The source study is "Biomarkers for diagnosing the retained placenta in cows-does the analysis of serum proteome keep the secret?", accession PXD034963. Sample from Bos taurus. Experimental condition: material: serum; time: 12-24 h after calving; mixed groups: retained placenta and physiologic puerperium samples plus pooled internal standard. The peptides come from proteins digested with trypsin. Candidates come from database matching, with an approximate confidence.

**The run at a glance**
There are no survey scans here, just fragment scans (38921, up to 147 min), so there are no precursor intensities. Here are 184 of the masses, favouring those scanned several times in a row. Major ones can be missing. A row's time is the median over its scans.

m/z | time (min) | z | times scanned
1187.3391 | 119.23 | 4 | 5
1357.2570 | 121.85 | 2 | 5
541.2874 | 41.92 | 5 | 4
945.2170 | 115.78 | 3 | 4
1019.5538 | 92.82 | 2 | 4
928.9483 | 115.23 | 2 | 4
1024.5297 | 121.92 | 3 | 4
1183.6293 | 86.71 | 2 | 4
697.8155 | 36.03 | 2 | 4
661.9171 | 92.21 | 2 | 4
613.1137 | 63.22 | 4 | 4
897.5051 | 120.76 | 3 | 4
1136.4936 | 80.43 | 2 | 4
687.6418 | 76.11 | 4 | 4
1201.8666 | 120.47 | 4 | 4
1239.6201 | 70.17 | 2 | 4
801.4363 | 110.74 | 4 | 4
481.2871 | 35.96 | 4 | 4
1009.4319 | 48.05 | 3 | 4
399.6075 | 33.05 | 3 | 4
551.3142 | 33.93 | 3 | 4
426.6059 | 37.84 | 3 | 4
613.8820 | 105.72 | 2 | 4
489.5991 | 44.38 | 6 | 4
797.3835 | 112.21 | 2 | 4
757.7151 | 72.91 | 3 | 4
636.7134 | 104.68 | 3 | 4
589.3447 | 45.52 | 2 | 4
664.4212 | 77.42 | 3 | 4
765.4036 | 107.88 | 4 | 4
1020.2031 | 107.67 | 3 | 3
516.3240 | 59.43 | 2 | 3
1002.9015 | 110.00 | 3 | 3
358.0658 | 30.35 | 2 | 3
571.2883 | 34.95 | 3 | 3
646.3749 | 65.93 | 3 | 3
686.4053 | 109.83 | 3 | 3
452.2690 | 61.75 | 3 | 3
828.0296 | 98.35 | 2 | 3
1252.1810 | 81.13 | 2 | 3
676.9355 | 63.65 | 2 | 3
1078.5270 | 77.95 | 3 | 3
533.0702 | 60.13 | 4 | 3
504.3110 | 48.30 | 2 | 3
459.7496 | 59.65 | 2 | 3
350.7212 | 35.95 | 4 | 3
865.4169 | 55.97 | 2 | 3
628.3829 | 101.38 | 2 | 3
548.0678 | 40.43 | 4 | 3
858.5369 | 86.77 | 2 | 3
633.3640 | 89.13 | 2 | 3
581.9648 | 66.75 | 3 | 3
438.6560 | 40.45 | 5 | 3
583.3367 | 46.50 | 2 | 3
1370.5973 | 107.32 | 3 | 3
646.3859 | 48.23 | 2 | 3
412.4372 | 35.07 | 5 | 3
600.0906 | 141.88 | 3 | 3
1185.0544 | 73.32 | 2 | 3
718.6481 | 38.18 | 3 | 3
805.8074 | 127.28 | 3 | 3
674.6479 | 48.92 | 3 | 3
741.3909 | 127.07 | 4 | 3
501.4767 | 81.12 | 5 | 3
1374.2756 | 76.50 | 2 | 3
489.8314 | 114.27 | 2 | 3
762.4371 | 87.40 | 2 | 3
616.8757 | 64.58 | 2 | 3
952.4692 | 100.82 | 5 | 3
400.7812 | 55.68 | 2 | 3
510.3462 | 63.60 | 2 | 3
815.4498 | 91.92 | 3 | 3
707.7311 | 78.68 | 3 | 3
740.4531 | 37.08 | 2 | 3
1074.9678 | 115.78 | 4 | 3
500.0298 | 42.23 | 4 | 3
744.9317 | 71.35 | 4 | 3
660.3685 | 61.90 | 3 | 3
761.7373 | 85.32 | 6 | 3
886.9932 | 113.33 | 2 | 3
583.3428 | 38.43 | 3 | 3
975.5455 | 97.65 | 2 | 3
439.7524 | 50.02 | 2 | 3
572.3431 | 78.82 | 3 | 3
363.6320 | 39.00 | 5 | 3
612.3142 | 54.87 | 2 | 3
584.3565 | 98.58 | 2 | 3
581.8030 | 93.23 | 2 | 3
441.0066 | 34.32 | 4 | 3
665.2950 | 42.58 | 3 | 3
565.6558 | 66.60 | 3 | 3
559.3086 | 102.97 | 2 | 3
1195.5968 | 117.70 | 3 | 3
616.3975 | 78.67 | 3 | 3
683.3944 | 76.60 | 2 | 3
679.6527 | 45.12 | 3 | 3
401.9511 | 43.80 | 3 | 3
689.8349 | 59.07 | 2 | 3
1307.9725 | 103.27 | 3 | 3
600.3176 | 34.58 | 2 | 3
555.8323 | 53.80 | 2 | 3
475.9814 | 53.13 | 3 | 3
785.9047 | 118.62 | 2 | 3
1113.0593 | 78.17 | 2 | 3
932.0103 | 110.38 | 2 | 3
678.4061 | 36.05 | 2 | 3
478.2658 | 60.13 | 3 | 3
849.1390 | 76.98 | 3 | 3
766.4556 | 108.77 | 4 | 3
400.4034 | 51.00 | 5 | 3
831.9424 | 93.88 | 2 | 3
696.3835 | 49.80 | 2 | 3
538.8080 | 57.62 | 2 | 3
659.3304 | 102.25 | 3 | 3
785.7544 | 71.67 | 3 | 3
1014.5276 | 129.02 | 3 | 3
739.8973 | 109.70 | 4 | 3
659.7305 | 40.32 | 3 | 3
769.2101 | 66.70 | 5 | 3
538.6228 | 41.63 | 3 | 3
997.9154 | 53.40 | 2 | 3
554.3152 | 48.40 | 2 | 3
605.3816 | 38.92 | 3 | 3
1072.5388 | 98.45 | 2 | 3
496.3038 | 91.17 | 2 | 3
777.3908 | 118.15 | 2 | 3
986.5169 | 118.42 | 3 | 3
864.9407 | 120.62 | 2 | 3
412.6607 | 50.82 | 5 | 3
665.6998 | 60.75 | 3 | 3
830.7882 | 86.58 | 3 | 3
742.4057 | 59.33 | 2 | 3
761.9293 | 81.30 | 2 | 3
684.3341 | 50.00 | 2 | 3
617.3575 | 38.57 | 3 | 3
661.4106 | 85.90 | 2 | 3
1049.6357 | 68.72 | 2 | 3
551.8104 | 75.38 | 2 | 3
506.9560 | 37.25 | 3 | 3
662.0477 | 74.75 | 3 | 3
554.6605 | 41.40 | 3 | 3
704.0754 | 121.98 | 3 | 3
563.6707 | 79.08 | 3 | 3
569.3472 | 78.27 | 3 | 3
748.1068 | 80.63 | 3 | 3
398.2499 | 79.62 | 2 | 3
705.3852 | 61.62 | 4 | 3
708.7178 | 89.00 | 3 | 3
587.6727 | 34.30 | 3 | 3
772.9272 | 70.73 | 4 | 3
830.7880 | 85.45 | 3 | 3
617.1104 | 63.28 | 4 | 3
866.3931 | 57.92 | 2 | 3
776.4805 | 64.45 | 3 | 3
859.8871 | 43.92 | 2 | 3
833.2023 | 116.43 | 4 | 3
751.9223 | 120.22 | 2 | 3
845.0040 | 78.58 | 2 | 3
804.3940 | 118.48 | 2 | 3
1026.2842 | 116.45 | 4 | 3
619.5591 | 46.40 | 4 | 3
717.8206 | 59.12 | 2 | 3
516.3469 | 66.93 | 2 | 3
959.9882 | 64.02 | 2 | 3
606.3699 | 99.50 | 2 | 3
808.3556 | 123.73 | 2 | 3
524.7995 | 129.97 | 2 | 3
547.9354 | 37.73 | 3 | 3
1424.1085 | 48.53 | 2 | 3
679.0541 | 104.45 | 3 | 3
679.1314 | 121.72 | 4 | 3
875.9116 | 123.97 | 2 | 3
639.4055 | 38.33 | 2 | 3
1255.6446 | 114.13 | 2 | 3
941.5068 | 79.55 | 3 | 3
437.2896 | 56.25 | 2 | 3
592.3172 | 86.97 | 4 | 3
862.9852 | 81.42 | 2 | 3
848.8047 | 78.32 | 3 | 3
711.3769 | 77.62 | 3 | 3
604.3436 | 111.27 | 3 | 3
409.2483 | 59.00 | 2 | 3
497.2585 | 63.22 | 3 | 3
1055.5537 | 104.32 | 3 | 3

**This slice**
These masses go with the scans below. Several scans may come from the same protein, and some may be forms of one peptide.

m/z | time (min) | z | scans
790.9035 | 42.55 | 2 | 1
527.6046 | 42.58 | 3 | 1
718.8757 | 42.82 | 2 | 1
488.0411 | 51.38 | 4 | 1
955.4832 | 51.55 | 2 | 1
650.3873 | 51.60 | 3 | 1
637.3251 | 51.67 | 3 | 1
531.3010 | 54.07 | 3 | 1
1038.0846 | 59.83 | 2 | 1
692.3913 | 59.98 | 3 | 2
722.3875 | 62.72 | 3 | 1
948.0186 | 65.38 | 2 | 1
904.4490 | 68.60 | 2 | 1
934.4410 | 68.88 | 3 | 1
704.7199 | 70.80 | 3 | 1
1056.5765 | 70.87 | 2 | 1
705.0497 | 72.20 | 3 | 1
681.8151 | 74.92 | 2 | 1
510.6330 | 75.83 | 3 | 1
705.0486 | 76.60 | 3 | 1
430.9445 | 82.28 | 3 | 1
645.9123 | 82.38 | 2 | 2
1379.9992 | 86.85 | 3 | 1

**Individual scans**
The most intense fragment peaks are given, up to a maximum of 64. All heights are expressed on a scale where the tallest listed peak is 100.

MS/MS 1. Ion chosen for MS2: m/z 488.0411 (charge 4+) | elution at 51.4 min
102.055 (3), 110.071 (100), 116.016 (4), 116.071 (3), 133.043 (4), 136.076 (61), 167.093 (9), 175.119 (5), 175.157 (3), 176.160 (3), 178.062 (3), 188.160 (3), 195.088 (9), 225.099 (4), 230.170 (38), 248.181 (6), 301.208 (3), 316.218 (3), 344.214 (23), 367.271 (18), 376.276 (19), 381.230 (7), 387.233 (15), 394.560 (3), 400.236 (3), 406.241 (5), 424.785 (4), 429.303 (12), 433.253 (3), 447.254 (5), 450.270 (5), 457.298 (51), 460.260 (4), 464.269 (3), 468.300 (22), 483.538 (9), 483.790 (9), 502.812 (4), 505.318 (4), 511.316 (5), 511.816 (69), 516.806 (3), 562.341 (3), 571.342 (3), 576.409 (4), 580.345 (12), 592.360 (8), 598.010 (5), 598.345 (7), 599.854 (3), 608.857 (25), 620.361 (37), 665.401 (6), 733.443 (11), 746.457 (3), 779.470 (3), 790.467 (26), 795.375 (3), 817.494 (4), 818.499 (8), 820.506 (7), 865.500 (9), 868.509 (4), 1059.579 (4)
Assignment: [TMT6plex]-NLYLGHSSDK[TMT6plex]K[TMT6plex]
P(correct): 0.99
Close rivals: n/a
Source protein: Haptoglobin (HP, Q2TBU0)
Peak labels:
ion	m/z
imm H	110.071
y5²⁺	511.816
imm Y	136.076
b2	457.298
intact tag	230.170
b3	620.361
b5	790.467
y7²⁺	608.857
b1	344.214
y4²⁺	468.300
y1	376.276
y2²⁺	367.271
y6³⁺	387.233
y6²⁺	580.345
a2	429.303
b4	733.443
internal-GH-CO	167.093
p-NH3⁴⁺	483.790
p-H2O⁴⁺	483.538
internal-GH	195.088
y8²⁺	665.401
y7³⁺	406.241
y3²⁺	424.785
y5-H2O²⁺	502.812
internal-HS	225.099
y7-H2O²⁺	599.854
a1	316.218
y6-H2O²⁺	571.342
b6²⁺	464.269

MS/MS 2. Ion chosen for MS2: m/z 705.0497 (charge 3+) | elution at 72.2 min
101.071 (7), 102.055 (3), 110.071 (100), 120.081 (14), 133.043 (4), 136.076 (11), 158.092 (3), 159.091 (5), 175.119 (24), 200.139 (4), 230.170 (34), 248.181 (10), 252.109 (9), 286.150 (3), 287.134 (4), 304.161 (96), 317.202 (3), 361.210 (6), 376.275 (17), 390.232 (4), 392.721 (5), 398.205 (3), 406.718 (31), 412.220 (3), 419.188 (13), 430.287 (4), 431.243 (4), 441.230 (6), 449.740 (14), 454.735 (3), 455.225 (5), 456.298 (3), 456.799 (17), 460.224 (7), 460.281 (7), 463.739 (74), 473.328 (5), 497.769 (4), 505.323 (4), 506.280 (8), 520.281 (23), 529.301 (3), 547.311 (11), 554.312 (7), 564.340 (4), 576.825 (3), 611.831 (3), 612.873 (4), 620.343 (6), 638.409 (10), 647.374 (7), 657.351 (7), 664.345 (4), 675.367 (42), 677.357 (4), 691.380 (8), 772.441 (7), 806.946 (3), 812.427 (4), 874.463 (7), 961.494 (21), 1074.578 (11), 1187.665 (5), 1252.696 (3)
Assignment: [TMT6plex]-MVSQHNLISGATLIN[Deamidated]ER
P(correct): 0.99
Close rivals: n/a
Source protein: Haptoglobin (HP, Q2TBU0)
Peak labels:
ion	m/z
imm H	110.071
y2	304.161
b6²⁺	463.739
b4	675.367
intact tag	230.170
b5²⁺	406.718
y1	175.119
b7²⁺	520.281
y9	961.494
y3	419.188
y10	1074.578
b3	547.311
internal-HN	252.109
a4	647.374
y8	874.463
b2	460.281
imm Q	101.071
b1	361.210
b9²⁺	620.343
y11	1187.665
b6-NH3²⁺	455.225
y2-NH3	287.134
b5	812.427
y2-H2O	286.150
b8²⁺	576.825
b3-H2O	529.301
b5-NH3²⁺	398.205
y1-NH3	158.092
imm E	102.055
b6-H2O²⁺	454.735
b9-NH3²⁺	611.831

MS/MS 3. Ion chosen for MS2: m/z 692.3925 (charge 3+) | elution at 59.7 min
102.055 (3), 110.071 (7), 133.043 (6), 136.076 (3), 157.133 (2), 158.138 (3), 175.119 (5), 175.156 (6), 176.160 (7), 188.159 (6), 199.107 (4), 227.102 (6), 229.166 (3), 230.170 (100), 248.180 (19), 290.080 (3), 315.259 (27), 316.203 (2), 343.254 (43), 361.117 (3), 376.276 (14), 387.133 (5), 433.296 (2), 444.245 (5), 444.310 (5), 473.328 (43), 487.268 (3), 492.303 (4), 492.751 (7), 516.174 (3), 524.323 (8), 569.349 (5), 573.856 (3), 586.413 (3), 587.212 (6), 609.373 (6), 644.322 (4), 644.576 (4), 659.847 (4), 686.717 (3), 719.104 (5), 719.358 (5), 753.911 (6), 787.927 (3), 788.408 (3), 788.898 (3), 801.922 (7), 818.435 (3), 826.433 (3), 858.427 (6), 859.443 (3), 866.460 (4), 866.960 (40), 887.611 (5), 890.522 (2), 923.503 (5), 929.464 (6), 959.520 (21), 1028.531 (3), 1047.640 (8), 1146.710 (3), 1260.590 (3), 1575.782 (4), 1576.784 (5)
Assignment: [TMT6plex]-LPEC[Carbamidomethyl]EAVC[Carbamidomethyl]GK[TMT6plex]PK[TMT6plex]
P(correct): 0.99
Close rivals: n/a
Source protein: Haptoglobin (HP, Q2TBU0)
Peak labels:
ion	m/z
intact tag	230.170
b1	343.254
y2	473.328
y11²⁺	866.960
a1	315.259
y1	376.276
y5²⁺	524.323
y5	1047.640
b10²⁺	801.922
y9²⁺	753.911
b6	929.464
internal-PE	227.102
imm C(cam)	133.043
b5	858.427
y7²⁺	609.373
internal-PEC[Carbamidomethyl]EA	587.212
internal-PEC[Carbamidomethyl]	387.133
b3	569.349
y4²⁺	444.310
y4	887.611
internal-PE-CO	199.107
internal-C[Carbamidomethyl]EA	361.117
internal-PEC[Carbamidomethyl]E	516.174
y6	1146.710
internal-EC[Carbamidomethyl]	290.080
imm E	102.055
b7	1028.531
y10²⁺	818.435
p-NH3³⁺	686.717
y6²⁺	573.856

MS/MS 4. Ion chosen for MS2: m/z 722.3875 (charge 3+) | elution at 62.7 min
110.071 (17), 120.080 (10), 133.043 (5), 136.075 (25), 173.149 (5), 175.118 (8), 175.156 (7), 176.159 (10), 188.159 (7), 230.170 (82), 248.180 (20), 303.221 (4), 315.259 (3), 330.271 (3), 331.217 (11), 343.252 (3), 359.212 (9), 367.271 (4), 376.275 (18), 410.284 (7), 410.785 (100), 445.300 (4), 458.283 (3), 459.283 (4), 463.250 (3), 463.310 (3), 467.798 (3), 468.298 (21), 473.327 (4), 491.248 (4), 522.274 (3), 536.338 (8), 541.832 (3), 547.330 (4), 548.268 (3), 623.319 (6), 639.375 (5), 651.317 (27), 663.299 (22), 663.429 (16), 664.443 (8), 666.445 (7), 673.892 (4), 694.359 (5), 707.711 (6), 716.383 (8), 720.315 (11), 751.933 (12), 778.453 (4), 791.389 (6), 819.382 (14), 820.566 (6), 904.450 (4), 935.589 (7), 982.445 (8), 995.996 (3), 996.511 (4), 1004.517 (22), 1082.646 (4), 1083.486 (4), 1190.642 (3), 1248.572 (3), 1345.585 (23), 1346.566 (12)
Assignment: [TMT6plex]-TC[Carbamidomethyl]GDGVYTFN[Deamidated]SK[TMT6plex]K[TMT6plex]
P(correct): 0.99
Close rivals: n/a
Source protein: Haptoglobin (HP, Q2TBU0)
Peak labels:
ion	m/z
y3²⁺	410.785
intact tag	230.170
imm Y	136.075
b10	1345.585
b4	663.299
y4²⁺	468.298
y1	376.275
b6	819.382
y9²⁺	751.933
b1	331.217
b5	720.315
imm F	120.080
p-H2O³⁺	716.383
b7	982.445
y4	935.589
y3	820.566
a6	791.389
imm C(cam)	133.043
y7²⁺	673.892
b8	1083.486
b2	491.248
a1	303.221
y5	1082.646
y2²⁺	367.271
y5²⁺	541.832
a2	463.250
b3	548.268

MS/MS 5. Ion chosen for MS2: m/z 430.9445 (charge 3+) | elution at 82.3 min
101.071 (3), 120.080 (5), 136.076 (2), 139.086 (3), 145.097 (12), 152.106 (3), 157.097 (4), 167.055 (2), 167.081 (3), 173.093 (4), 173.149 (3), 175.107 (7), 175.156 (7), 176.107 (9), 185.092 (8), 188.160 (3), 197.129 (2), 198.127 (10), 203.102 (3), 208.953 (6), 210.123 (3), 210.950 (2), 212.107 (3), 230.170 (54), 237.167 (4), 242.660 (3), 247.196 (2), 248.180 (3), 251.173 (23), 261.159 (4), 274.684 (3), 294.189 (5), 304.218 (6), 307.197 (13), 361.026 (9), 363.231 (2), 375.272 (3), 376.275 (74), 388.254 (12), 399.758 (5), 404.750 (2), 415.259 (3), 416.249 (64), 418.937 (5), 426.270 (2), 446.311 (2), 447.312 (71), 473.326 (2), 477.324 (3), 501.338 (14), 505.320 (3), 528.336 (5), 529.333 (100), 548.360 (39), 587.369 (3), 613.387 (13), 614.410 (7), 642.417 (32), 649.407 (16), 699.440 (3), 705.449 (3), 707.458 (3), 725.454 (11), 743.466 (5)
Assignment: [TMT6plex]-WLLTTAK[TMT6plex]
P(correct): 0.99
Close rivals: n/a
Source protein: Haptoglobin (HP, Q2TBU0)
Peak labels:
ion	m/z
b2	529.333
y1	376.275
y2	447.312
b1	416.249
intact tag	230.170
y3	548.360
b3	642.417
y4	649.407
a2	501.338
a1	388.254
internal-TA-CO	145.097
b4-H2O	725.454
internal-TT-H2O	185.092
internal-TT-CO	175.107
b4	743.466
internal-TA	173.093
internal-TT	203.102
y3²⁺	274.684

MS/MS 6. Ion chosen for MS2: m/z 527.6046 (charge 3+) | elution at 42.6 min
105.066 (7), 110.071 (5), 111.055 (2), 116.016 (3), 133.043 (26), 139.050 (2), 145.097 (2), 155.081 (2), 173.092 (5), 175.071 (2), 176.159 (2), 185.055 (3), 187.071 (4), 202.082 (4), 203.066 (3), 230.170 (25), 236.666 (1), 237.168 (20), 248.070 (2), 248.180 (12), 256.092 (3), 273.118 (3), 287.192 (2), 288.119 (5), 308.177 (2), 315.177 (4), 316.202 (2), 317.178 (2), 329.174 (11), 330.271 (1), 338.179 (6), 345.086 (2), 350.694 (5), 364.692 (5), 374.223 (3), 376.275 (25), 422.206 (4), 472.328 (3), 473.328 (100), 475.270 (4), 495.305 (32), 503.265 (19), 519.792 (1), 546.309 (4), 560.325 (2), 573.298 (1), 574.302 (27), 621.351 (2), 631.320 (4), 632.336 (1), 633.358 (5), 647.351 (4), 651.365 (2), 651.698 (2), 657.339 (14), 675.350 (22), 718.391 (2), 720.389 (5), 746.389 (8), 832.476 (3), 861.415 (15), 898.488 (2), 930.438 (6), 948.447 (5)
Assignment: [TMT6plex]-GSEATADSC[Carbamidomethyl]PK[TMT6plex]
P(correct): 0.99
Close rivals: n/a
Source protein: Haptoglobin (HP, Q2TBU0)
Peak labels:
ion	m/z
y2	473.328
b4	574.302
imm C(cam)	133.043
y1	376.275
intact tag	230.170
b5	675.350
y2²⁺	237.168
b3	503.265
b7	861.415
b5-H2O	657.339
b6	746.389
b8-H2O	930.438
y4	720.389
internal-AT	173.092
b8	948.447
internal-SEA	288.119
y3	633.358
internal-AD	187.071
a4	546.309
a5	647.351
a3	475.270
b2	374.223
internal-DS-H2O	185.055
internal-DS	203.066
internal-AT-H2O	155.081
internal-SC[Carbamidomethyl]	248.070
internal-AT-CO	145.097
b1	287.192
internal-DS-CO	175.071
a6	718.391

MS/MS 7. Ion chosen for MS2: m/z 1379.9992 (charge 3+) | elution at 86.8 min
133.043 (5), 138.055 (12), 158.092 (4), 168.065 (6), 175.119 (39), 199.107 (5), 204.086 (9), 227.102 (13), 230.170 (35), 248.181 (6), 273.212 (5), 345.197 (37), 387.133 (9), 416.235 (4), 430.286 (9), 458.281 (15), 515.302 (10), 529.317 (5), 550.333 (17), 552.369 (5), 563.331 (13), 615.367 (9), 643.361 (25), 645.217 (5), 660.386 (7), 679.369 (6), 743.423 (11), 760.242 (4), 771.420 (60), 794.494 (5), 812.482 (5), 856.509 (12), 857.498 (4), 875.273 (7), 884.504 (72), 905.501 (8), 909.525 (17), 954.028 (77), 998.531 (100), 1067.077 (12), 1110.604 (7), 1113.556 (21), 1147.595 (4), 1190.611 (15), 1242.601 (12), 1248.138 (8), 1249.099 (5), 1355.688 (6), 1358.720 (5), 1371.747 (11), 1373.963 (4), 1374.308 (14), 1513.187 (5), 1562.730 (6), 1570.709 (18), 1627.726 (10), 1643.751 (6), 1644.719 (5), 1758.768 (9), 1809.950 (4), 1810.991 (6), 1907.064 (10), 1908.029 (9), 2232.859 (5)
Assignment: [TMT6plex]-DIGQQLPEC[Carbamidomethyl]EEDDSC[Carbamidomethyl]PEPPK[TMT6plex]IEN[Deamidated]GYVEYLVR
P(correct): 0.99
Close rivals: n/a
Source protein: Haptoglobin (HP, Q2TBU0)
Peak labels:
ion	m/z
y8	998.531
y14²⁺	954.028
b6	884.504
b5	771.420
y1	175.119
b1	345.197
intact tag	230.170
b4	643.361
y9	1113.556
internal-PPK[TMT6plex]IEN[Deamidated]	909.525
y4	550.333
b2	458.281
y18²⁺	1190.611
p-NH3³⁺	1374.308
internal-PE	227.102
y16²⁺	1067.077
a6	856.509
y10	1242.601
a5	743.423
b3	515.302
y25²⁺	1627.726
y14	1907.064
a4	615.367
internal-PEC[Carbamidomethyl]	387.133
a2	430.286
b13	1758.768
y13²⁺	905.501
b8	1110.604
y11	1355.688
b12	1643.751
internal-PPK[TMT6plex]IE	794.494
internal-PPK[TMT6plex]	552.369
imm C(cam)	133.043
internal-PE-CO	199.107
internal-PEC[Carbamidomethyl]EE	645.217
internal-PEC[Carbamidomethyl]EED	760.242
y1-NH3	158.092

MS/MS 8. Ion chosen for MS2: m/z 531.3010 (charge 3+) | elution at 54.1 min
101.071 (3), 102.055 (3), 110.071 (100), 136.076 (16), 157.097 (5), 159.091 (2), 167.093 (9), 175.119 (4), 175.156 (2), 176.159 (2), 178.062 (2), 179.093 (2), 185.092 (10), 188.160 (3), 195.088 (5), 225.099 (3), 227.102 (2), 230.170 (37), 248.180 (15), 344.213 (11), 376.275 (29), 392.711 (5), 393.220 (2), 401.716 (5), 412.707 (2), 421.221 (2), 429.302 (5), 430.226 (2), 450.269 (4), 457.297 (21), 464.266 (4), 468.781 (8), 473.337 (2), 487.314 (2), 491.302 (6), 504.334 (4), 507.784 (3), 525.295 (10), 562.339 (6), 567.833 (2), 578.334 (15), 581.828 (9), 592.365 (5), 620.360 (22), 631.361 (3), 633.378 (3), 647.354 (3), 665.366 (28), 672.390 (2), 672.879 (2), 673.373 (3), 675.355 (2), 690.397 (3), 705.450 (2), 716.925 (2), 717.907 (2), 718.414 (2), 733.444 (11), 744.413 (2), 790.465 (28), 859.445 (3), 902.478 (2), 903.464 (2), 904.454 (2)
Relative to scan 1, this peptide measures about 357.25 Da lighter. Recurring here: scan 1's b1, b2, b3, b4, b5, b6²⁺ and y1. Moved by the same mass, divided by the ion's charge: scan 1's y6²⁺ to 401.716 (y5²⁺ here), y7²⁺ to 430.226 (y6²⁺ here).
Assignment: [TMT6plex]-NLYLGHSSDK[TMT6plex]
P(correct): 0.99
Close rivals: n/a
Source protein: Haptoglobin (HP, Q2TBU0)
Peak labels:
ion	m/z
imm H	110.071
intact tag	230.170
y1	376.275
b5	790.465
y4	665.366
b3	620.360
b2	457.297
imm Y	136.076
y3	578.334
b1	344.213
b4	733.444
p-H2O³⁺	525.295
internal-GH-CO	167.093
y2	491.302
internal-GH	195.088
y5-H2O²⁺	392.711
a2	429.302
y5²⁺	401.716
a3	592.365
b6²⁺	464.266
internal-HS	225.099
y6	859.445
b7²⁺	507.784
y4-H2O	647.354
a4	705.450
y6-H2O²⁺	421.221
y6²⁺	430.226

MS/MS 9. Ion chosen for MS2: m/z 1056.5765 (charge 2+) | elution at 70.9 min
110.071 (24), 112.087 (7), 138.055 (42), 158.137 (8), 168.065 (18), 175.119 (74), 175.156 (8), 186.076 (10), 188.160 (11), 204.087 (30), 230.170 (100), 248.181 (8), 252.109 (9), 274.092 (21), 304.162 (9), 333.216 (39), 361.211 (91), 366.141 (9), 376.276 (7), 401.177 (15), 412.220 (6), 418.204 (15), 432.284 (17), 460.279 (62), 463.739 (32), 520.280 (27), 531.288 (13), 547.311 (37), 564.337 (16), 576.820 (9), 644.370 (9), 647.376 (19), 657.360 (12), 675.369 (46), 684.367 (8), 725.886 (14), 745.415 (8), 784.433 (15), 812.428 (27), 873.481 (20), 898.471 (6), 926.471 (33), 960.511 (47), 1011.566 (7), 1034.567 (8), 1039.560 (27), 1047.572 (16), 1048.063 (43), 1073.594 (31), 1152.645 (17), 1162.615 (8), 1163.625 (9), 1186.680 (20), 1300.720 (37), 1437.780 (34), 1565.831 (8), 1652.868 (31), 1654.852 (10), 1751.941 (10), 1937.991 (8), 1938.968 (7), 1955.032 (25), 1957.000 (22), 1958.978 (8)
Against scan 2, the neutral mass is about 0.99 Da lighter. Shared peaks include that scan's b1, b2, b3, b4, b5, b8²⁺, y1 and y2. Shifted by that mass: scan 2's y3 to 418.204, y8 to 873.481, y9 to 960.511, y10 to 1073.594, y11 to 1186.680.
Assignment: [TMT6plex]-MVSQHNLISGATLINER
P(correct): 0.99
Close rivals: n/a
Source protein: Haptoglobin (HP, Q2TBU0)
Peak labels:
ion	m/z
intact tag	230.170
b1	361.211
y1	175.119
b2	460.279
y9	960.511
b4	675.369
p-NH3²⁺	1048.063
a1	333.216
y12	1300.720
b3	547.311
y13	1437.780
b6	926.471
y10	1073.594
y15	1652.868
b5	812.428
b7	1039.560
imm H	110.071
y8	873.481
y11	1186.680
a4	647.376
b8	1152.645
a2	432.284
p-H2O²⁺	1047.572
y3-NH3	401.177
a5	784.433
y3	418.204
b12-H2O²⁺	725.886
y4	531.288
b4-H2O	657.360
y16	1751.941
b8²⁺	576.820
y2	304.162
y5	644.370
internal-HN	252.109
y14	1565.831
b11²⁺	684.367
y6	745.415
imm R-NH3	112.087
a7	1011.566
a6	898.471

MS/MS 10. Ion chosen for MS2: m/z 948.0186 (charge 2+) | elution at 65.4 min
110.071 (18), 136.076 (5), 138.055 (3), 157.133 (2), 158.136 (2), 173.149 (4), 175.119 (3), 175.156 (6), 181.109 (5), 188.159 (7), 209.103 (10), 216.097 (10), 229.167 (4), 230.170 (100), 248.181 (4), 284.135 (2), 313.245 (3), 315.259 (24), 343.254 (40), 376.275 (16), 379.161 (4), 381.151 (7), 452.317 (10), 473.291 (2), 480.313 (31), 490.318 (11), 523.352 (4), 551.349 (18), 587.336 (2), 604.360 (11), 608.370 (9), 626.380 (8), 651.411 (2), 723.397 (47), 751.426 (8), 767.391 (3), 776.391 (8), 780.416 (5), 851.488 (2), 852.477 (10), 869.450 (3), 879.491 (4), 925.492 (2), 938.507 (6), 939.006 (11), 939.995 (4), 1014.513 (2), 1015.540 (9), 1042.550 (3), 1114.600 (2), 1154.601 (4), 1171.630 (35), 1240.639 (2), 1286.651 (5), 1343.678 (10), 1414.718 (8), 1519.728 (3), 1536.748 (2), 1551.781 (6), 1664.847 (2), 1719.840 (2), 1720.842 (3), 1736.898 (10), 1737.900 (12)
Assignment: [TMT6plex]-LHAGN[Deamidated]GVYTFNNK[TMT6plex] isolated at M+1
P(correct): 0.90
Close rivals: n/a
Source protein: Haptoglobin (HP, Q2TBU0)
Peak labels:
ion	m/z
intact tag	230.170
b5	723.397
b1	343.254
y8	1171.630
b2	480.313
a1	315.259
imm H	110.071
b3	551.349
y1	376.275
y3	604.360
p-NH3²⁺	939.006
y2	490.318
a2	452.317
y10	1343.678
y5	852.477
internal-HA	209.103
b4	608.370
y6	1015.540
y11	1414.718
y4	751.426
y12²⁺	776.391
internal-HAGN[Deamidated]	381.151
y12	1551.781
p-H2O²⁺	938.507
internal-HA-CO	181.109
y9	1286.651
b6	780.416
imm Y	136.076
b7	879.491
a3	523.352
y8-NH3	1154.601
b8	1042.550
y12-H2O²⁺	767.391
y7	1114.600
a7	851.488
y3-NH3	587.336
y2-NH3	473.291

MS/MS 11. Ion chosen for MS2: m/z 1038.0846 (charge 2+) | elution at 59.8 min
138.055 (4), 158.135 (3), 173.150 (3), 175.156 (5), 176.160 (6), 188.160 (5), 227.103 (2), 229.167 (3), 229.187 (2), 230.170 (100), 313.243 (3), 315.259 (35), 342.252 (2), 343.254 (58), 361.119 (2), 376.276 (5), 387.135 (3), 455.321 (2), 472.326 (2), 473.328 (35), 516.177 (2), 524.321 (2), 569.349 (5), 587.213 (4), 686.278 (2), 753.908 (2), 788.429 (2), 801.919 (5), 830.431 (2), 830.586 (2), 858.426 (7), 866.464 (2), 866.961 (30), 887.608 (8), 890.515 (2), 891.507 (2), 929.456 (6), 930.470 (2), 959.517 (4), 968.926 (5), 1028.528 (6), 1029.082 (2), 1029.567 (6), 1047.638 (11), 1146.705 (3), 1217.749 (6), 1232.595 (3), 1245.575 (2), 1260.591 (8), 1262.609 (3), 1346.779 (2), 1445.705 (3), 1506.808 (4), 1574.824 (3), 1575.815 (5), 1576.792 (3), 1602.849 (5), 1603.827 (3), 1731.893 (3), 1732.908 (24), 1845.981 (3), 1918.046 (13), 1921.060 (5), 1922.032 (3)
Same neutral mass as scan 3, at another charge and at about the same time. Shared peaks include that scan's b10²⁺, y1, y2, y4, y5, y6, y9²⁺ and y11²⁺.
Assignment: [TMT6plex]-LPEC[Carbamidomethyl]EAVC[Carbamidomethyl]GK[TMT6plex]PK[TMT6plex]
P(correct): 0.99
Close rivals: n/a
Source protein: Haptoglobin (HP, Q2TBU0)
Peak labels:
ion	m/z
intact tag	230.170
b1	343.254
a1	315.259
y2	473.328
y11²⁺	866.961
y11	1732.908
y5	1047.638
y4	887.608
b5	858.426
y7	1217.749
p-NH3²⁺	1029.567
b7	1028.528
b6	929.456
b10²⁺	801.919
b10	1602.849
y1	376.276
b3	569.349
internal-PEC[Carbamidomethyl]EA	587.213
y9	1506.808
y6	1146.705
internal-PEC[Carbamidomethyl]	387.135
y3	830.586
y8	1346.779
internal-PEC[Carbamidomethyl]E	516.177
internal-PE	227.103
y9²⁺	753.908
b9	1245.575
a5	830.431
p-H2O²⁺	1029.082
internal-C[Carbamidomethyl]EA	361.119
internal-PEC[Carbamidomethyl]EAV	686.278
y2-H2O	455.321

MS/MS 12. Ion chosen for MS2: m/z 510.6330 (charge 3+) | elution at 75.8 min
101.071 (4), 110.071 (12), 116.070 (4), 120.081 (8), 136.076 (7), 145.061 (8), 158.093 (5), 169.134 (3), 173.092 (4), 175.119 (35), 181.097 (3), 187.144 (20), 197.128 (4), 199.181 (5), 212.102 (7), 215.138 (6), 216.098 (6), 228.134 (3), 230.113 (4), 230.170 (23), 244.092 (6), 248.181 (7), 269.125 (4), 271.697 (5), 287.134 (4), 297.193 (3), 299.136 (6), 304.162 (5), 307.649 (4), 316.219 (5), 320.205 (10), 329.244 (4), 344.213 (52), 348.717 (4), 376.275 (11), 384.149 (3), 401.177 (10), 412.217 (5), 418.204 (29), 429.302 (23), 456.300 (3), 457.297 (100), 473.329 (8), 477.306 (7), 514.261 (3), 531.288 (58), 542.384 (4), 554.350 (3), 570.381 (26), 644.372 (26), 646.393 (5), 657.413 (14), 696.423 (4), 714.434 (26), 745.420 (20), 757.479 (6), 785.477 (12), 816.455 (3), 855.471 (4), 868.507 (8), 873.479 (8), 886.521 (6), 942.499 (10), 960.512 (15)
Relative to scan 9, this peptide measures about 582.26 Da lighter. The peaks in common include scan 9's y1, y2, y3, y4, y5, y6, y8 and y9. Shifted by that mass: scan 9's b6 to 344.213 (b1 here), b7 to 457.297 (b2 here), b8 to 570.381 (b3 here).
Assignment: [TMT6plex]-NLISGATLINER
P(correct): 0.99
Close rivals: n/a
Source protein: Haptoglobin (HP, Q2TBU0)
Peak labels:
ion	m/z
b2	457.297
y4	531.288
b1	344.213
y1	175.119
y3	418.204
b3	570.381
y5	644.372
b5	714.434
a2	429.302
intact tag	230.170
y6	745.420
internal-TL-CO	187.144
y9	960.512
b4	657.413
b6	785.477
y3-NH3	401.177
y9-H2O	942.499
internal-SG	145.061
y8	873.479
b7-H2O	868.507
internal-GAT-H2O	212.102
internal-SGA	216.098
b7	886.521
a6	757.479
internal-NE	244.092
internal-TL	215.138
y2	304.162
y1-NH3	158.093
a1	316.219
y8-H2O	855.471
y2-NH3	287.134
b5-H2O	696.423
internal-AT	173.092
internal-TL-H2O	197.128
a3	542.384
internal-GAT	230.113
internal-IN	228.134
y7	816.455
y4-NH3	514.261

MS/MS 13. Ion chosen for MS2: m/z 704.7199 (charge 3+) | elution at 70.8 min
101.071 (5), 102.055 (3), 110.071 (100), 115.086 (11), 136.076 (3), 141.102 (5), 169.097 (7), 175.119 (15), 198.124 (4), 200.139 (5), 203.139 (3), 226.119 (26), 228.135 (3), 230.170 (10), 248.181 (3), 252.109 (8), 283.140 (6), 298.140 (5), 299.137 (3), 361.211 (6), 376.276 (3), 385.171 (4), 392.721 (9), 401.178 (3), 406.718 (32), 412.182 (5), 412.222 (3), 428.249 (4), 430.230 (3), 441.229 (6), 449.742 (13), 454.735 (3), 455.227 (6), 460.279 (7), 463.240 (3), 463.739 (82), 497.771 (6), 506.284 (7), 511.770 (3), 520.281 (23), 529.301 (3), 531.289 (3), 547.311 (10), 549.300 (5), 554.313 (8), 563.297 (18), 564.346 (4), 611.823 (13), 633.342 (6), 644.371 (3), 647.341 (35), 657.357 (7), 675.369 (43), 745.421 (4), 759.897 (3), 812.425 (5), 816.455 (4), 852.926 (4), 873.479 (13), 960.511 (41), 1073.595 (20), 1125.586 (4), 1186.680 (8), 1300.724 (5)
Same neutral mass as scan 9, at another charge and at about the same time. The peaks in common include scan 9's y4, y5, y6, y8, y9, y10, y11 and y12.
Assignment: [TMT6plex]-MVSQHNLISGATLINER
P(correct): 0.99
Close rivals: n/a
Source protein: Haptoglobin (HP, Q2TBU0)
Peak labels:
ion	m/z
imm H	110.071
b6²⁺	463.739
b4	675.369
y9	960.511
b5²⁺	406.718
b7²⁺	520.281
y10	1073.595
y1	175.119
y8	873.479
b9-NH3²⁺	611.823
b3	547.311
intact tag	230.170
internal-HN	252.109
y11	1186.680
b2	460.279
b4-H2O	657.357
b6-NH3²⁺	455.227
b1	361.211
b5	812.425
imm Q	101.071
y12	1300.724
internal-NL-CO	200.139
y6	745.421
internal-NLIS	428.249
y7	816.455
y3-NH3	401.178
b7-NH3²⁺	511.770
y4	531.289
internal-NL	228.135
imm E	102.055
y5	644.371
b3-H2O	529.301
b6-H2O²⁺	454.735

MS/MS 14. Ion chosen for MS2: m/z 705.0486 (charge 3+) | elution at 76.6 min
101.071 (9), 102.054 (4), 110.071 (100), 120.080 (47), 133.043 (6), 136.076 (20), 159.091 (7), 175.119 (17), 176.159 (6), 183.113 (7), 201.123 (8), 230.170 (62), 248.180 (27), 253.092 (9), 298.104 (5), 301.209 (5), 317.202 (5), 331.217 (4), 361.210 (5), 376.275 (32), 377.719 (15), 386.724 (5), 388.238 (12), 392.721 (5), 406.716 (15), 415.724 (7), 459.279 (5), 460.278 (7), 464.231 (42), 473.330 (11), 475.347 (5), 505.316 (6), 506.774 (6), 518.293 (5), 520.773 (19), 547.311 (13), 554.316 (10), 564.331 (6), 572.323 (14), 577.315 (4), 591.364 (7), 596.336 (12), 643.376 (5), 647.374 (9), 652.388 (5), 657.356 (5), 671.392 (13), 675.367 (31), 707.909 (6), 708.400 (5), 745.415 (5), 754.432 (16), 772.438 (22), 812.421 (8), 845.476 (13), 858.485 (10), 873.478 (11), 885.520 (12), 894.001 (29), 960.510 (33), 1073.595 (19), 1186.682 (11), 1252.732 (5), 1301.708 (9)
The same precursor as scan 2, but 4 min later. A modification may sit on another residue here, which would move the fragments between the two sites. The peaks in common include scan 2's b1, b2, b3, b4, b5, b5²⁺ and y1.
Assignment: [TMT6plex]-MVSQHN[Deamidated]LISGATLINER
P(correct): 0.99
Close rivals: n/a
Source protein: Haptoglobin (HP, Q2TBU0)
Peak labels:
ion	m/z
imm H	110.071
intact tag	230.170
b6²⁺	464.231
y9	960.510
b4	675.367
b7²⁺	520.773
y10	1073.595
y1	175.119
b5²⁺	406.716
b3	547.311
y8	873.478
y11	1186.682
imm Q	101.071
a4	647.374
y12	1301.708
b5	812.421
b2	460.278
b1	361.210
b4-H2O	657.356
y6	745.415
b8²⁺	577.315
imm E	102.054

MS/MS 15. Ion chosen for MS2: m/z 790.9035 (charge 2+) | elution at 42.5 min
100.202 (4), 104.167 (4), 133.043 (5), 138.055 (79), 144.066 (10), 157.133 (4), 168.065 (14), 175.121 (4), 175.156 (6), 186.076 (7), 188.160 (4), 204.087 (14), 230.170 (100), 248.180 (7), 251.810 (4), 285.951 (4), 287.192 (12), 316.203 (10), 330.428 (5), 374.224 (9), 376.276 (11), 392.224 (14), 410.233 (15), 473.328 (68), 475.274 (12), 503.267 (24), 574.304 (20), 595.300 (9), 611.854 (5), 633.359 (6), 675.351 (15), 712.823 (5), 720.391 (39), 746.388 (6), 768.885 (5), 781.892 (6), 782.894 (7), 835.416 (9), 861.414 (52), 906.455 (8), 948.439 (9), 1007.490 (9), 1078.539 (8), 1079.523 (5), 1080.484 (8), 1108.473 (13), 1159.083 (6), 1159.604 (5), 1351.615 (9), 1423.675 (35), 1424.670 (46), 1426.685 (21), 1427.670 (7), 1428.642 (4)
The same neutral mass as scan 6, in a different charge state and at about the same time. The peaks in common include scan 6's b5, b6, b7, b8, y1, y2, y3 and y4.
Assignment: [TMT6plex]-GSEATADSC[Carbamidomethyl]PK[TMT6plex]
P(correct): 0.99
Close rivals: n/a
Source protein: Haptoglobin (HP, Q2TBU0)
Peak labels:
ion	m/z
intact tag	230.170
y2	473.328
b7	861.414
y4	720.391
b3	503.267
b4	574.304
b5	675.351
b9	1108.473
a3	475.274
b1	287.192
y1	376.276
b2	374.224
b8	948.439
y5	835.416
y6	906.455
a9	1080.484
y8	1078.539
p-H2O²⁺	781.892
y3	633.359
b6	746.388
imm C(cam)	133.043

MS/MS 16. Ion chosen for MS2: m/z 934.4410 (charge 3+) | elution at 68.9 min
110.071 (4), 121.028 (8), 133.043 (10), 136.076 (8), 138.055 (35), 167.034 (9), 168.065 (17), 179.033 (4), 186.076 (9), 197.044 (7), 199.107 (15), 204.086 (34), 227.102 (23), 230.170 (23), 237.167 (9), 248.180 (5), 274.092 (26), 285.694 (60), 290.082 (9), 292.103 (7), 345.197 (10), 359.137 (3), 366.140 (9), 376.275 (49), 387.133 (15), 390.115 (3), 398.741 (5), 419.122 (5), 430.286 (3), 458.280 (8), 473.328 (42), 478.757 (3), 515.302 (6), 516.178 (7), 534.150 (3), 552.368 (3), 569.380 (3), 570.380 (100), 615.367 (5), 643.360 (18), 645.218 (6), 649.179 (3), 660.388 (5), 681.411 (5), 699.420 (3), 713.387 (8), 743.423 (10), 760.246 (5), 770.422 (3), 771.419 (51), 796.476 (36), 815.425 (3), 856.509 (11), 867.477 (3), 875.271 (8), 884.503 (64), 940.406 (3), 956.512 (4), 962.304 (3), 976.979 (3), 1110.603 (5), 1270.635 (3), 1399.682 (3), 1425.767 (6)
Relative to scan 7, this peptide measures about 1336.67 Da lighter. Recurring here: that scan's b1, b2, b3, b4, b5, b6 and b8. Shifted by that mass, divided by the ion's charge: that scan's y13²⁺ to 237.167 (y2²⁺ here), y14 to 570.380 (y3 here), y14²⁺ to 285.694 (y3²⁺ here), y16²⁺ to 398.741 (y5²⁺ here).
Assignment: [TMT6plex]-DIGQQLPEC[Carbamidomethyl]EEDDSC[Carbamidomethyl]PEPPK[TMT6plex]
P(correct): 0.99
Close rivals: n/a
Source protein: Haptoglobin (HP, Q2TBU0)
Peak labels:
ion	m/z
y3	570.380
b6	884.503
y3²⁺	285.694
b5	771.419
y1	376.275
y2	473.328
y5	796.476
intact tag	230.170
internal-PE	227.102
b4	643.360
internal-PEC[Carbamidomethyl]	387.133
internal-PE-CO	199.107
a6	856.509
b1	345.197
a5	743.423
imm C(cam)	133.043
internal-EC[Carbamidomethyl]	290.082
y2²⁺	237.167
b2	458.280
internal-PEC[Carbamidomethyl]E	516.178
b3	515.302
internal-PEC[Carbamidomethyl]EE	645.218
b8	1110.603
y5²⁺	398.741
internal-EC[Carbamidomethyl]E	419.122
internal-PEC[Carbamidomethyl]EED	760.246
a4	615.367
y4-H2O	681.411
y6	956.512
y4	699.420
y3-H2O	552.368
b6-NH3	867.477
b10	1399.682
a2	430.286
y6²⁺	478.757
b9	1270.635
internal-C[Carbamidomethyl]EED	534.150

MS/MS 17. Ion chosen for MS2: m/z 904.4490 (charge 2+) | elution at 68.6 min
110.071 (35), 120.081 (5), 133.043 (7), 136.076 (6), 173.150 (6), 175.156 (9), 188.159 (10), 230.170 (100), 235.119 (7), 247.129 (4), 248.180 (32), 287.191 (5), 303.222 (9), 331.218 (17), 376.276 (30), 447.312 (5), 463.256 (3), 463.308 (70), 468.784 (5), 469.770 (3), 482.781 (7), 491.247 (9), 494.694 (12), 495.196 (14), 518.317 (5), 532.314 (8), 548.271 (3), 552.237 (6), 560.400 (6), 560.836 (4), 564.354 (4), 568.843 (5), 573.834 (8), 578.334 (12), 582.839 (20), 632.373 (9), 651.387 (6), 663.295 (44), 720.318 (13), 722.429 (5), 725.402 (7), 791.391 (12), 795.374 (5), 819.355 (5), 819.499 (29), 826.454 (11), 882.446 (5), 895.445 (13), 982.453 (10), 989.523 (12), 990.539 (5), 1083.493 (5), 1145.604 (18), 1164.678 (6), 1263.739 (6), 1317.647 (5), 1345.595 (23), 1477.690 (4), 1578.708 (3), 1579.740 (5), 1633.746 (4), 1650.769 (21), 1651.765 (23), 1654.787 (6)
Compared with scan 4, this peptide measures about 357.26 Da lighter. The peaks in common include that scan's b2, b3, b4, b5, b7, b8, b10 and y1. Shifted by that mass: scan 4's y3 to 463.308 (y2 here), y4 to 578.334 (y3 here), y5 to 725.402 (y4 here).
Assignment: [TMT6plex]-TC[Carbamidomethyl]GDGVYTFN[Deamidated]SK[TMT6plex]
P(correct): 0.99
Close rivals: n/a
Source protein: Haptoglobin (HP, Q2TBU0)
Peak labels:
ion	m/z
intact tag	230.170
y2	463.308
b4	663.295
y1	376.276
b10	1345.595
y8	1145.604
b1	331.218
b5	720.318
p-H2O²⁺	895.445
y6	989.523
y3	578.334
y5	826.454
b7	982.453
a1	303.222
b2	491.247
y4	725.402
imm C(cam)	133.043
imm Y	136.076
imm F	120.081
y10	1317.647
b8	1083.493
y11	1477.690
a2	463.256
b3	548.271

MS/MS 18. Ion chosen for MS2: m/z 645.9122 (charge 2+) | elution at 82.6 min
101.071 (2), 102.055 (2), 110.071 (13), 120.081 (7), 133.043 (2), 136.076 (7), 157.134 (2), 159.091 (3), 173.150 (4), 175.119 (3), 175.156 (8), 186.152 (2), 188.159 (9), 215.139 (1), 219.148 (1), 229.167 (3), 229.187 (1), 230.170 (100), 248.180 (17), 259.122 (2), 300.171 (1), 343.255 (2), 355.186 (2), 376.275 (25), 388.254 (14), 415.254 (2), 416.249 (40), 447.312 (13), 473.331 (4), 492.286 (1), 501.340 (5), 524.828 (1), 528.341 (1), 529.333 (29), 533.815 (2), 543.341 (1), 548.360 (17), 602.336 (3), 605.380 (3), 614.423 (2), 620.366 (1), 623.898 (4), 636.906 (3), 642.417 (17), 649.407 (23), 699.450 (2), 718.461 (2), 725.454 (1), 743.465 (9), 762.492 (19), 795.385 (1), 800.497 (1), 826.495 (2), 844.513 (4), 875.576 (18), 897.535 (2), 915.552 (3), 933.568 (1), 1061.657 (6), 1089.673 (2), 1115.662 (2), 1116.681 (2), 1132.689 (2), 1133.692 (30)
The same neutral mass as scan 5, in a different charge state and at about the same time. The peaks in common include scan 5's b1, b2, b3, b4, y1, y2, y3 and y4.
Assignment: [TMT6plex]-WLLTTAK[TMT6plex]
P(correct): 0.99
Close rivals: n/a
Source protein: Haptoglobin (HP, Q2TBU0)
Peak labels:
ion	m/z
intact tag	230.170
b1	416.249
b2	529.333
y1	376.275
y4	649.407
y5	762.492
y6	875.576
b3	642.417
y3	548.360
a1	388.254
y2	447.312
b4	743.465
a2	501.340
b5	844.513
b6	915.552
imm W	159.091
p-H2O²⁺	636.906
b5-H2O	826.495
b6-H2O	897.535
a3	614.423
b4-H2O	725.454
internal-LT	215.139

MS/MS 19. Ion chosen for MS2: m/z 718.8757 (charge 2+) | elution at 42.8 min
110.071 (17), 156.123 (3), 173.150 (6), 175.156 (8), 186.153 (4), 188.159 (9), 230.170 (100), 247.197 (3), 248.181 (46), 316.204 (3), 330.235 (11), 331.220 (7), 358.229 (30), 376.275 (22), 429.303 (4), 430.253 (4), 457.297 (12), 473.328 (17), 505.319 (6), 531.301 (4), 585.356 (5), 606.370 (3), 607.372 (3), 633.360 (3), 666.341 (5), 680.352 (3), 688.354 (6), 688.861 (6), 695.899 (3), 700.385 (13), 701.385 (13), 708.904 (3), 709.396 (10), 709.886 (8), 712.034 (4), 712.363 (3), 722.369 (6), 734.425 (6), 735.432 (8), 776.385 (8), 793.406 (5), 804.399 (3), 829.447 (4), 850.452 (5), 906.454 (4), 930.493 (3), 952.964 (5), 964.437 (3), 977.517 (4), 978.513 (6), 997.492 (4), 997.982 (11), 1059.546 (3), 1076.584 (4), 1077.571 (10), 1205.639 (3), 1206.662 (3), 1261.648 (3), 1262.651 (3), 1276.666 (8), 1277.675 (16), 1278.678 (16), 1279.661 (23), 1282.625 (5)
Against scan 6, the neutral mass is about 144.06 Da lighter. Recurring here: that scan's y1, y2 and y3. Shifted by that mass: that scan's b4 to 430.253 (b2 here), b5 to 531.301 (b3 here), b8 to 804.399 (b6 here).
Assignment: [TMT6plex]-EATADSC[Carbamidomethyl]PK[TMT6plex]
P(correct): 0.55
Close rivals: n/a
Source protein: Haptoglobin (HP, Q2TBU0), if the peptide is right
Peak labels:
ion	m/z
intact tag	230.170
y1	376.275
y2	473.328
a1	331.220
y6	906.454
b3	531.301
b2	430.253
y3	633.360
b7	964.437
b6	804.399

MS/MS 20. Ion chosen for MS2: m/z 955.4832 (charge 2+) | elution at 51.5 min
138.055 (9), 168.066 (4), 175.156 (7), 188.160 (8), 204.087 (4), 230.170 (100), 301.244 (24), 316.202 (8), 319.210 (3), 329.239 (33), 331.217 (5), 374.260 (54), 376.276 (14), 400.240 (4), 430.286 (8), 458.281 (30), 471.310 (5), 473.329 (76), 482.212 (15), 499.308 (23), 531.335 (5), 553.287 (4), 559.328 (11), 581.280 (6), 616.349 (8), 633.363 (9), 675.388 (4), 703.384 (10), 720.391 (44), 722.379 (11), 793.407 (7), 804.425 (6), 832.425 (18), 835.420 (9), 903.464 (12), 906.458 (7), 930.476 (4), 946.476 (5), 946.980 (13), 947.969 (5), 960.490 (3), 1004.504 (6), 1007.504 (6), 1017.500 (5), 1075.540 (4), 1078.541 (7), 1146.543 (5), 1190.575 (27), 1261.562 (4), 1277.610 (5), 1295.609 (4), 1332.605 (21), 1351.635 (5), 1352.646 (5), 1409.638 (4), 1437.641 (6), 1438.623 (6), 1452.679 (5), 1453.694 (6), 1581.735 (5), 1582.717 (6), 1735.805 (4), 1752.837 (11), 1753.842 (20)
Against scan 15, the neutral mass is about 329.16 Da heavier. Shared peaks include scan 15's y1, y2, y3, y4, y5, y6 and y8. Moved by the same mass: that scan's b1 to 616.349 (b4 here), b2 to 703.384 (b5 here), b3 to 832.425 (b6 here), b4 to 903.464 (b7 here), b5 to 1004.504 (b8 here).
Assignment: [TMT6plex]-VETGSEATADSC[Carbamidomethyl]PK[TMT6plex]
P(correct): 0.99
Close rivals: n/a
Source protein: Haptoglobin (HP, Q2TBU0)
Peak labels:
ion	m/z
intact tag	230.170
y2	473.329
y4	720.391
b1	329.239
b2	458.281
b10	1190.575
a1	301.244
b6	832.425
y1	376.276
p-NH3²⁺	946.980
b7	903.464
b3	559.328
b5	703.384
y3	633.363
y5	835.420
b4	616.349
a2	430.286
y8	1078.541
y6	906.458
b8	1004.504
b12	1437.641
y7	1007.504
a6	804.425
y12 M+1	1453.694
p-H2O²⁺	946.476
b11	1277.610
a3	531.335
y12	1452.679
y13	1581.735
y11 M+1	1352.646
y11	1351.635
a12	1409.638
b9	1075.540
a5	675.388

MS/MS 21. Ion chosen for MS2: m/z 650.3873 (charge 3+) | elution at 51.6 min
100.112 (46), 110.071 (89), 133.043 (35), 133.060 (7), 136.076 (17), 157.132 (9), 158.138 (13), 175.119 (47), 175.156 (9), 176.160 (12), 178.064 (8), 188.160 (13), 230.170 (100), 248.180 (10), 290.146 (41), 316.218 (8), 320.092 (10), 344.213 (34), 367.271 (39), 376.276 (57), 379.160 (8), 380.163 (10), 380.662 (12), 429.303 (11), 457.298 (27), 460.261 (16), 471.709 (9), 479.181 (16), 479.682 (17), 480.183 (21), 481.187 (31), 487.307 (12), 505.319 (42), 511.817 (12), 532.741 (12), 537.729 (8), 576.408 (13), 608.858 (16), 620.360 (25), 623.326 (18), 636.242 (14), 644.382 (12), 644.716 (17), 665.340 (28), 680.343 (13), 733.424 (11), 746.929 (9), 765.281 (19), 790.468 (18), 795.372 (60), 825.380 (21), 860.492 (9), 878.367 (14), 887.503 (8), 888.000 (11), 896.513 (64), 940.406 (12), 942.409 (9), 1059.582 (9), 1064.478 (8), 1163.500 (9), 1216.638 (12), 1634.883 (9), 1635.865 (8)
Same neutral mass as scan 1, at another charge and at about the same time. Shared peaks include that scan's b1, b2, b3, b5, y1, y2²⁺, y5²⁺ and y7²⁺.
Assignment: [TMT6plex]-NLYLGHSSDK[TMT6plex]K[TMT6plex]
P(correct): 0.99
Close rivals: n/a
Source protein: Haptoglobin (HP, Q2TBU0)
Peak labels:
ion	m/z
intact tag	230.170
imm H	110.071
y1	376.276
y2²⁺	367.271
b1	344.213
b2	457.298
b3	620.360
b5	790.468
imm Y	136.076
p-NH3³⁺	644.716
y7²⁺	608.858
y5²⁺	511.817
p-H2O³⁺	644.382
a2	429.303
y9²⁺	746.929
a1	316.218

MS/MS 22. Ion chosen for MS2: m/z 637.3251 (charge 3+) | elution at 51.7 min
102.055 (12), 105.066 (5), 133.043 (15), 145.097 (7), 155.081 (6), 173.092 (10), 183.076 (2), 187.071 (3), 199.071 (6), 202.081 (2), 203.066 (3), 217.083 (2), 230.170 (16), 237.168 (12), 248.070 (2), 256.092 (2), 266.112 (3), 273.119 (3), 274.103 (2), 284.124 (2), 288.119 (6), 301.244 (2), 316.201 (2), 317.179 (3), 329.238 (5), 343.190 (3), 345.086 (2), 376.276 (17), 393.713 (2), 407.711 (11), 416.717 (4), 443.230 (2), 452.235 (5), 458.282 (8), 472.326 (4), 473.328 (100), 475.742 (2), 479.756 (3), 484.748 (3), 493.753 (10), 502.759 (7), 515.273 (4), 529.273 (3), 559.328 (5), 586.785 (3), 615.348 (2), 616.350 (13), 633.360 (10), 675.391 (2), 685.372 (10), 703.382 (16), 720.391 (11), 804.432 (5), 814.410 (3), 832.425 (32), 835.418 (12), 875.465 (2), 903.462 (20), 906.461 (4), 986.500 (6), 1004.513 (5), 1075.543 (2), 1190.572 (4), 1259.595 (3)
Same neutral mass as scan 20, at another charge and at about the same time. Recurring here: scan 20's b9, b10, y1, y2, y3, y4, y5 and y6.
Assignment: [TMT6plex]-VETGSEATADSC[Carbamidomethyl]PK[TMT6plex]
P(correct): 0.99
Close rivals: n/a
Source protein: Haptoglobin (HP, Q2TBU0)
Peak labels:
ion	m/z
y2	473.328
b6	832.425
b7	903.462
y1	376.276
b5	703.382
intact tag	230.170
imm C(cam)	133.043
b4	616.350
y5	835.418
y2²⁺	237.168
imm E	102.055
y4	720.391
internal-AT	173.092
b5-H2O	685.372
y3	633.360
b2	458.282
internal-AT-CO	145.097
b8-H2O	986.500
internal-ETG	288.119
internal-SE-H2O	199.071
internal-AT-H2O	155.081
b8	1004.513
a6	804.432
b1	329.238
b3	559.328
y6	906.461
b10	1190.572
internal-DS	203.066
b11-H2O	1259.595
b6-H2O	814.410
internal-AD	187.071
a1	301.244
b9	1075.543
a5	675.391
internal-SC[Carbamidomethyl]	248.070
internal-GSE	274.103
internal-SE	217.083
internal-GSE-H2O	256.092
a7	875.465
y3-H2O	615.348

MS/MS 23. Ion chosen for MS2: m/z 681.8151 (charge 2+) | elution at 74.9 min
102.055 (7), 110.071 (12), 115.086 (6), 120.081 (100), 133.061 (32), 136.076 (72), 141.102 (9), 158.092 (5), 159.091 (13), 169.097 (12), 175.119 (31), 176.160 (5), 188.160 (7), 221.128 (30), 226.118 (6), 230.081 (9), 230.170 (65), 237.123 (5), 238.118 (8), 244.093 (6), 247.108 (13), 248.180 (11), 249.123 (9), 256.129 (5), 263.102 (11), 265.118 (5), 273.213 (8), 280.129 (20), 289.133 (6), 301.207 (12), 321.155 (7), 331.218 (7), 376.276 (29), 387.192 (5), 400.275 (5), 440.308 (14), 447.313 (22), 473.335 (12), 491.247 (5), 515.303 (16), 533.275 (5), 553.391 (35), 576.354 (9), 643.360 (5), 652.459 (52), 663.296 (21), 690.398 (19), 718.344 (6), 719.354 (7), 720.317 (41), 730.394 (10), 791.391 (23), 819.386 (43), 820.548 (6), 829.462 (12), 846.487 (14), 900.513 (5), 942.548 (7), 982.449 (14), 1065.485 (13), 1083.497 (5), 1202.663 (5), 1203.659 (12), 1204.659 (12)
Relative to scan 17, this peptide measures about 445.27 Da lighter. Shared peaks include that scan's b1, b2, b4, b5, b7 and b8. Moved by the same mass: that scan's y3 to 133.061 (y1 here), y4 to 280.129 (y2 here).
Assignment: [TMT6plex]-TC[Carbamidomethyl]GDGVYTFN
P(correct): 0.99
Close rivals: n/a
Source protein: Haptoglobin (HP, Q2TBU0)
Peak labels:
ion	m/z
imm F	120.081
imm Y	136.076
intact tag	230.170
b6	819.386
b5	720.317
y1	133.061
a6	791.391
b4	663.296
y2	280.129
b7	982.449
b8-H2O	1065.485
y2-NH3	263.102
b1	331.218
b8	1083.497
b2	491.247

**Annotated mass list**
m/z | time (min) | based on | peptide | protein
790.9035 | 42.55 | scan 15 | [TMT6plex]-GSEATADSC[Carbamidomethyl]PK[TMT6plex] | HP
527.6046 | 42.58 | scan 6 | [TMT6plex]-GSEATADSC[Carbamidomethyl]PK[TMT6plex] | HP
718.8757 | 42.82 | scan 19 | [TMT6plex]-EATADSC[Carbamidomethyl]PK[TMT6plex] (uncertain) | HP, if the peptide is right
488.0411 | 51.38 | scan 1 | [TMT6plex]-NLYLGHSSDK[TMT6plex]K[TMT6plex] | HP
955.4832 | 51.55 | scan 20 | [TMT6plex]-VETGSEATADSC[Carbamidomethyl]PK[TMT6plex] | HP
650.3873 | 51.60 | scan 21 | [TMT6plex]-NLYLGHSSDK[TMT6plex]K[TMT6plex] | HP
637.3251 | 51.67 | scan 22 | [TMT6plex]-VETGSEATADSC[Carbamidomethyl]PK[TMT6plex] | HP
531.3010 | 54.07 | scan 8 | [TMT6plex]-NLYLGHSSDK[TMT6plex] | HP
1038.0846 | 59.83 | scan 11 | [TMT6plex]-LPEC[Carbamidomethyl]EAVC[Carbamidomethyl]GK[TMT6plex]PK[TMT6plex] | HP
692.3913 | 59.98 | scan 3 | [TMT6plex]-LPEC[Carbamidomethyl]EAVC[Carbamidomethyl]GK[TMT6plex]PK[TMT6plex] | HP
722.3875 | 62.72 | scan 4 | [TMT6plex]-TC[Carbamidomethyl]GDGVYTFN[Deamidated]SK[TMT6plex]K[TMT6plex] | HP
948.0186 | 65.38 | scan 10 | [TMT6plex]-LHAGN[Deamidated]GVYTFNNK[TMT6plex] isolated at M+1 | HP
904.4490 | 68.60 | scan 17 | [TMT6plex]-TC[Carbamidomethyl]GDGVYTFN[Deamidated]SK[TMT6plex] | HP
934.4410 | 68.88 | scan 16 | [TMT6plex]-DIGQQLPEC[Carbamidomethyl]EEDDSC[Carbamidomethyl]PEPPK[TMT6plex] | HP
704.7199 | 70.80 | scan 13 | [TMT6plex]-MVSQHNLISGATLINER | HP
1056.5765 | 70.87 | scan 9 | [TMT6plex]-MVSQHNLISGATLINER | HP
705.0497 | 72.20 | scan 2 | [TMT6plex]-MVSQHNLISGATLIN[Deamidated]ER | HP
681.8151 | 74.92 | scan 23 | [TMT6plex]-TC[Carbamidomethyl]GDGVYTFN | HP
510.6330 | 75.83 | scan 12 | [TMT6plex]-NLISGATLINER | HP
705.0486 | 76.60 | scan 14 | [TMT6plex]-MVSQHN[Deamidated]LISGATLINER | HP
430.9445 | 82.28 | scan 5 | [TMT6plex]-WLLTTAK[TMT6plex] | HP
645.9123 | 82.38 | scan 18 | [TMT6plex]-WLLTTAK[TMT6plex] | HP
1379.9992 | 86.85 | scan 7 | [TMT6plex]-DIGQQLPEC[Carbamidomethyl]EEDDSC[Carbamidomethyl]PEPPK[TMT6plex]IEN[Deamidated]GYVEYLVR | HP

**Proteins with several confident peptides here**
- Scans 1, 2, 3, 4, 5, 6, 7, 8, 9, 10, 11, 12, 13, 14, 15, 16, 17, 18, 20, 21, 22 and 23: 14 peptides of Haptoglobin (HP, Q2TBU0). These scans cover residues 19-32, 55-67, 73-103, 114-126, 137-148 and 174-208 of its 401 residues. Scan 19 may belong here too.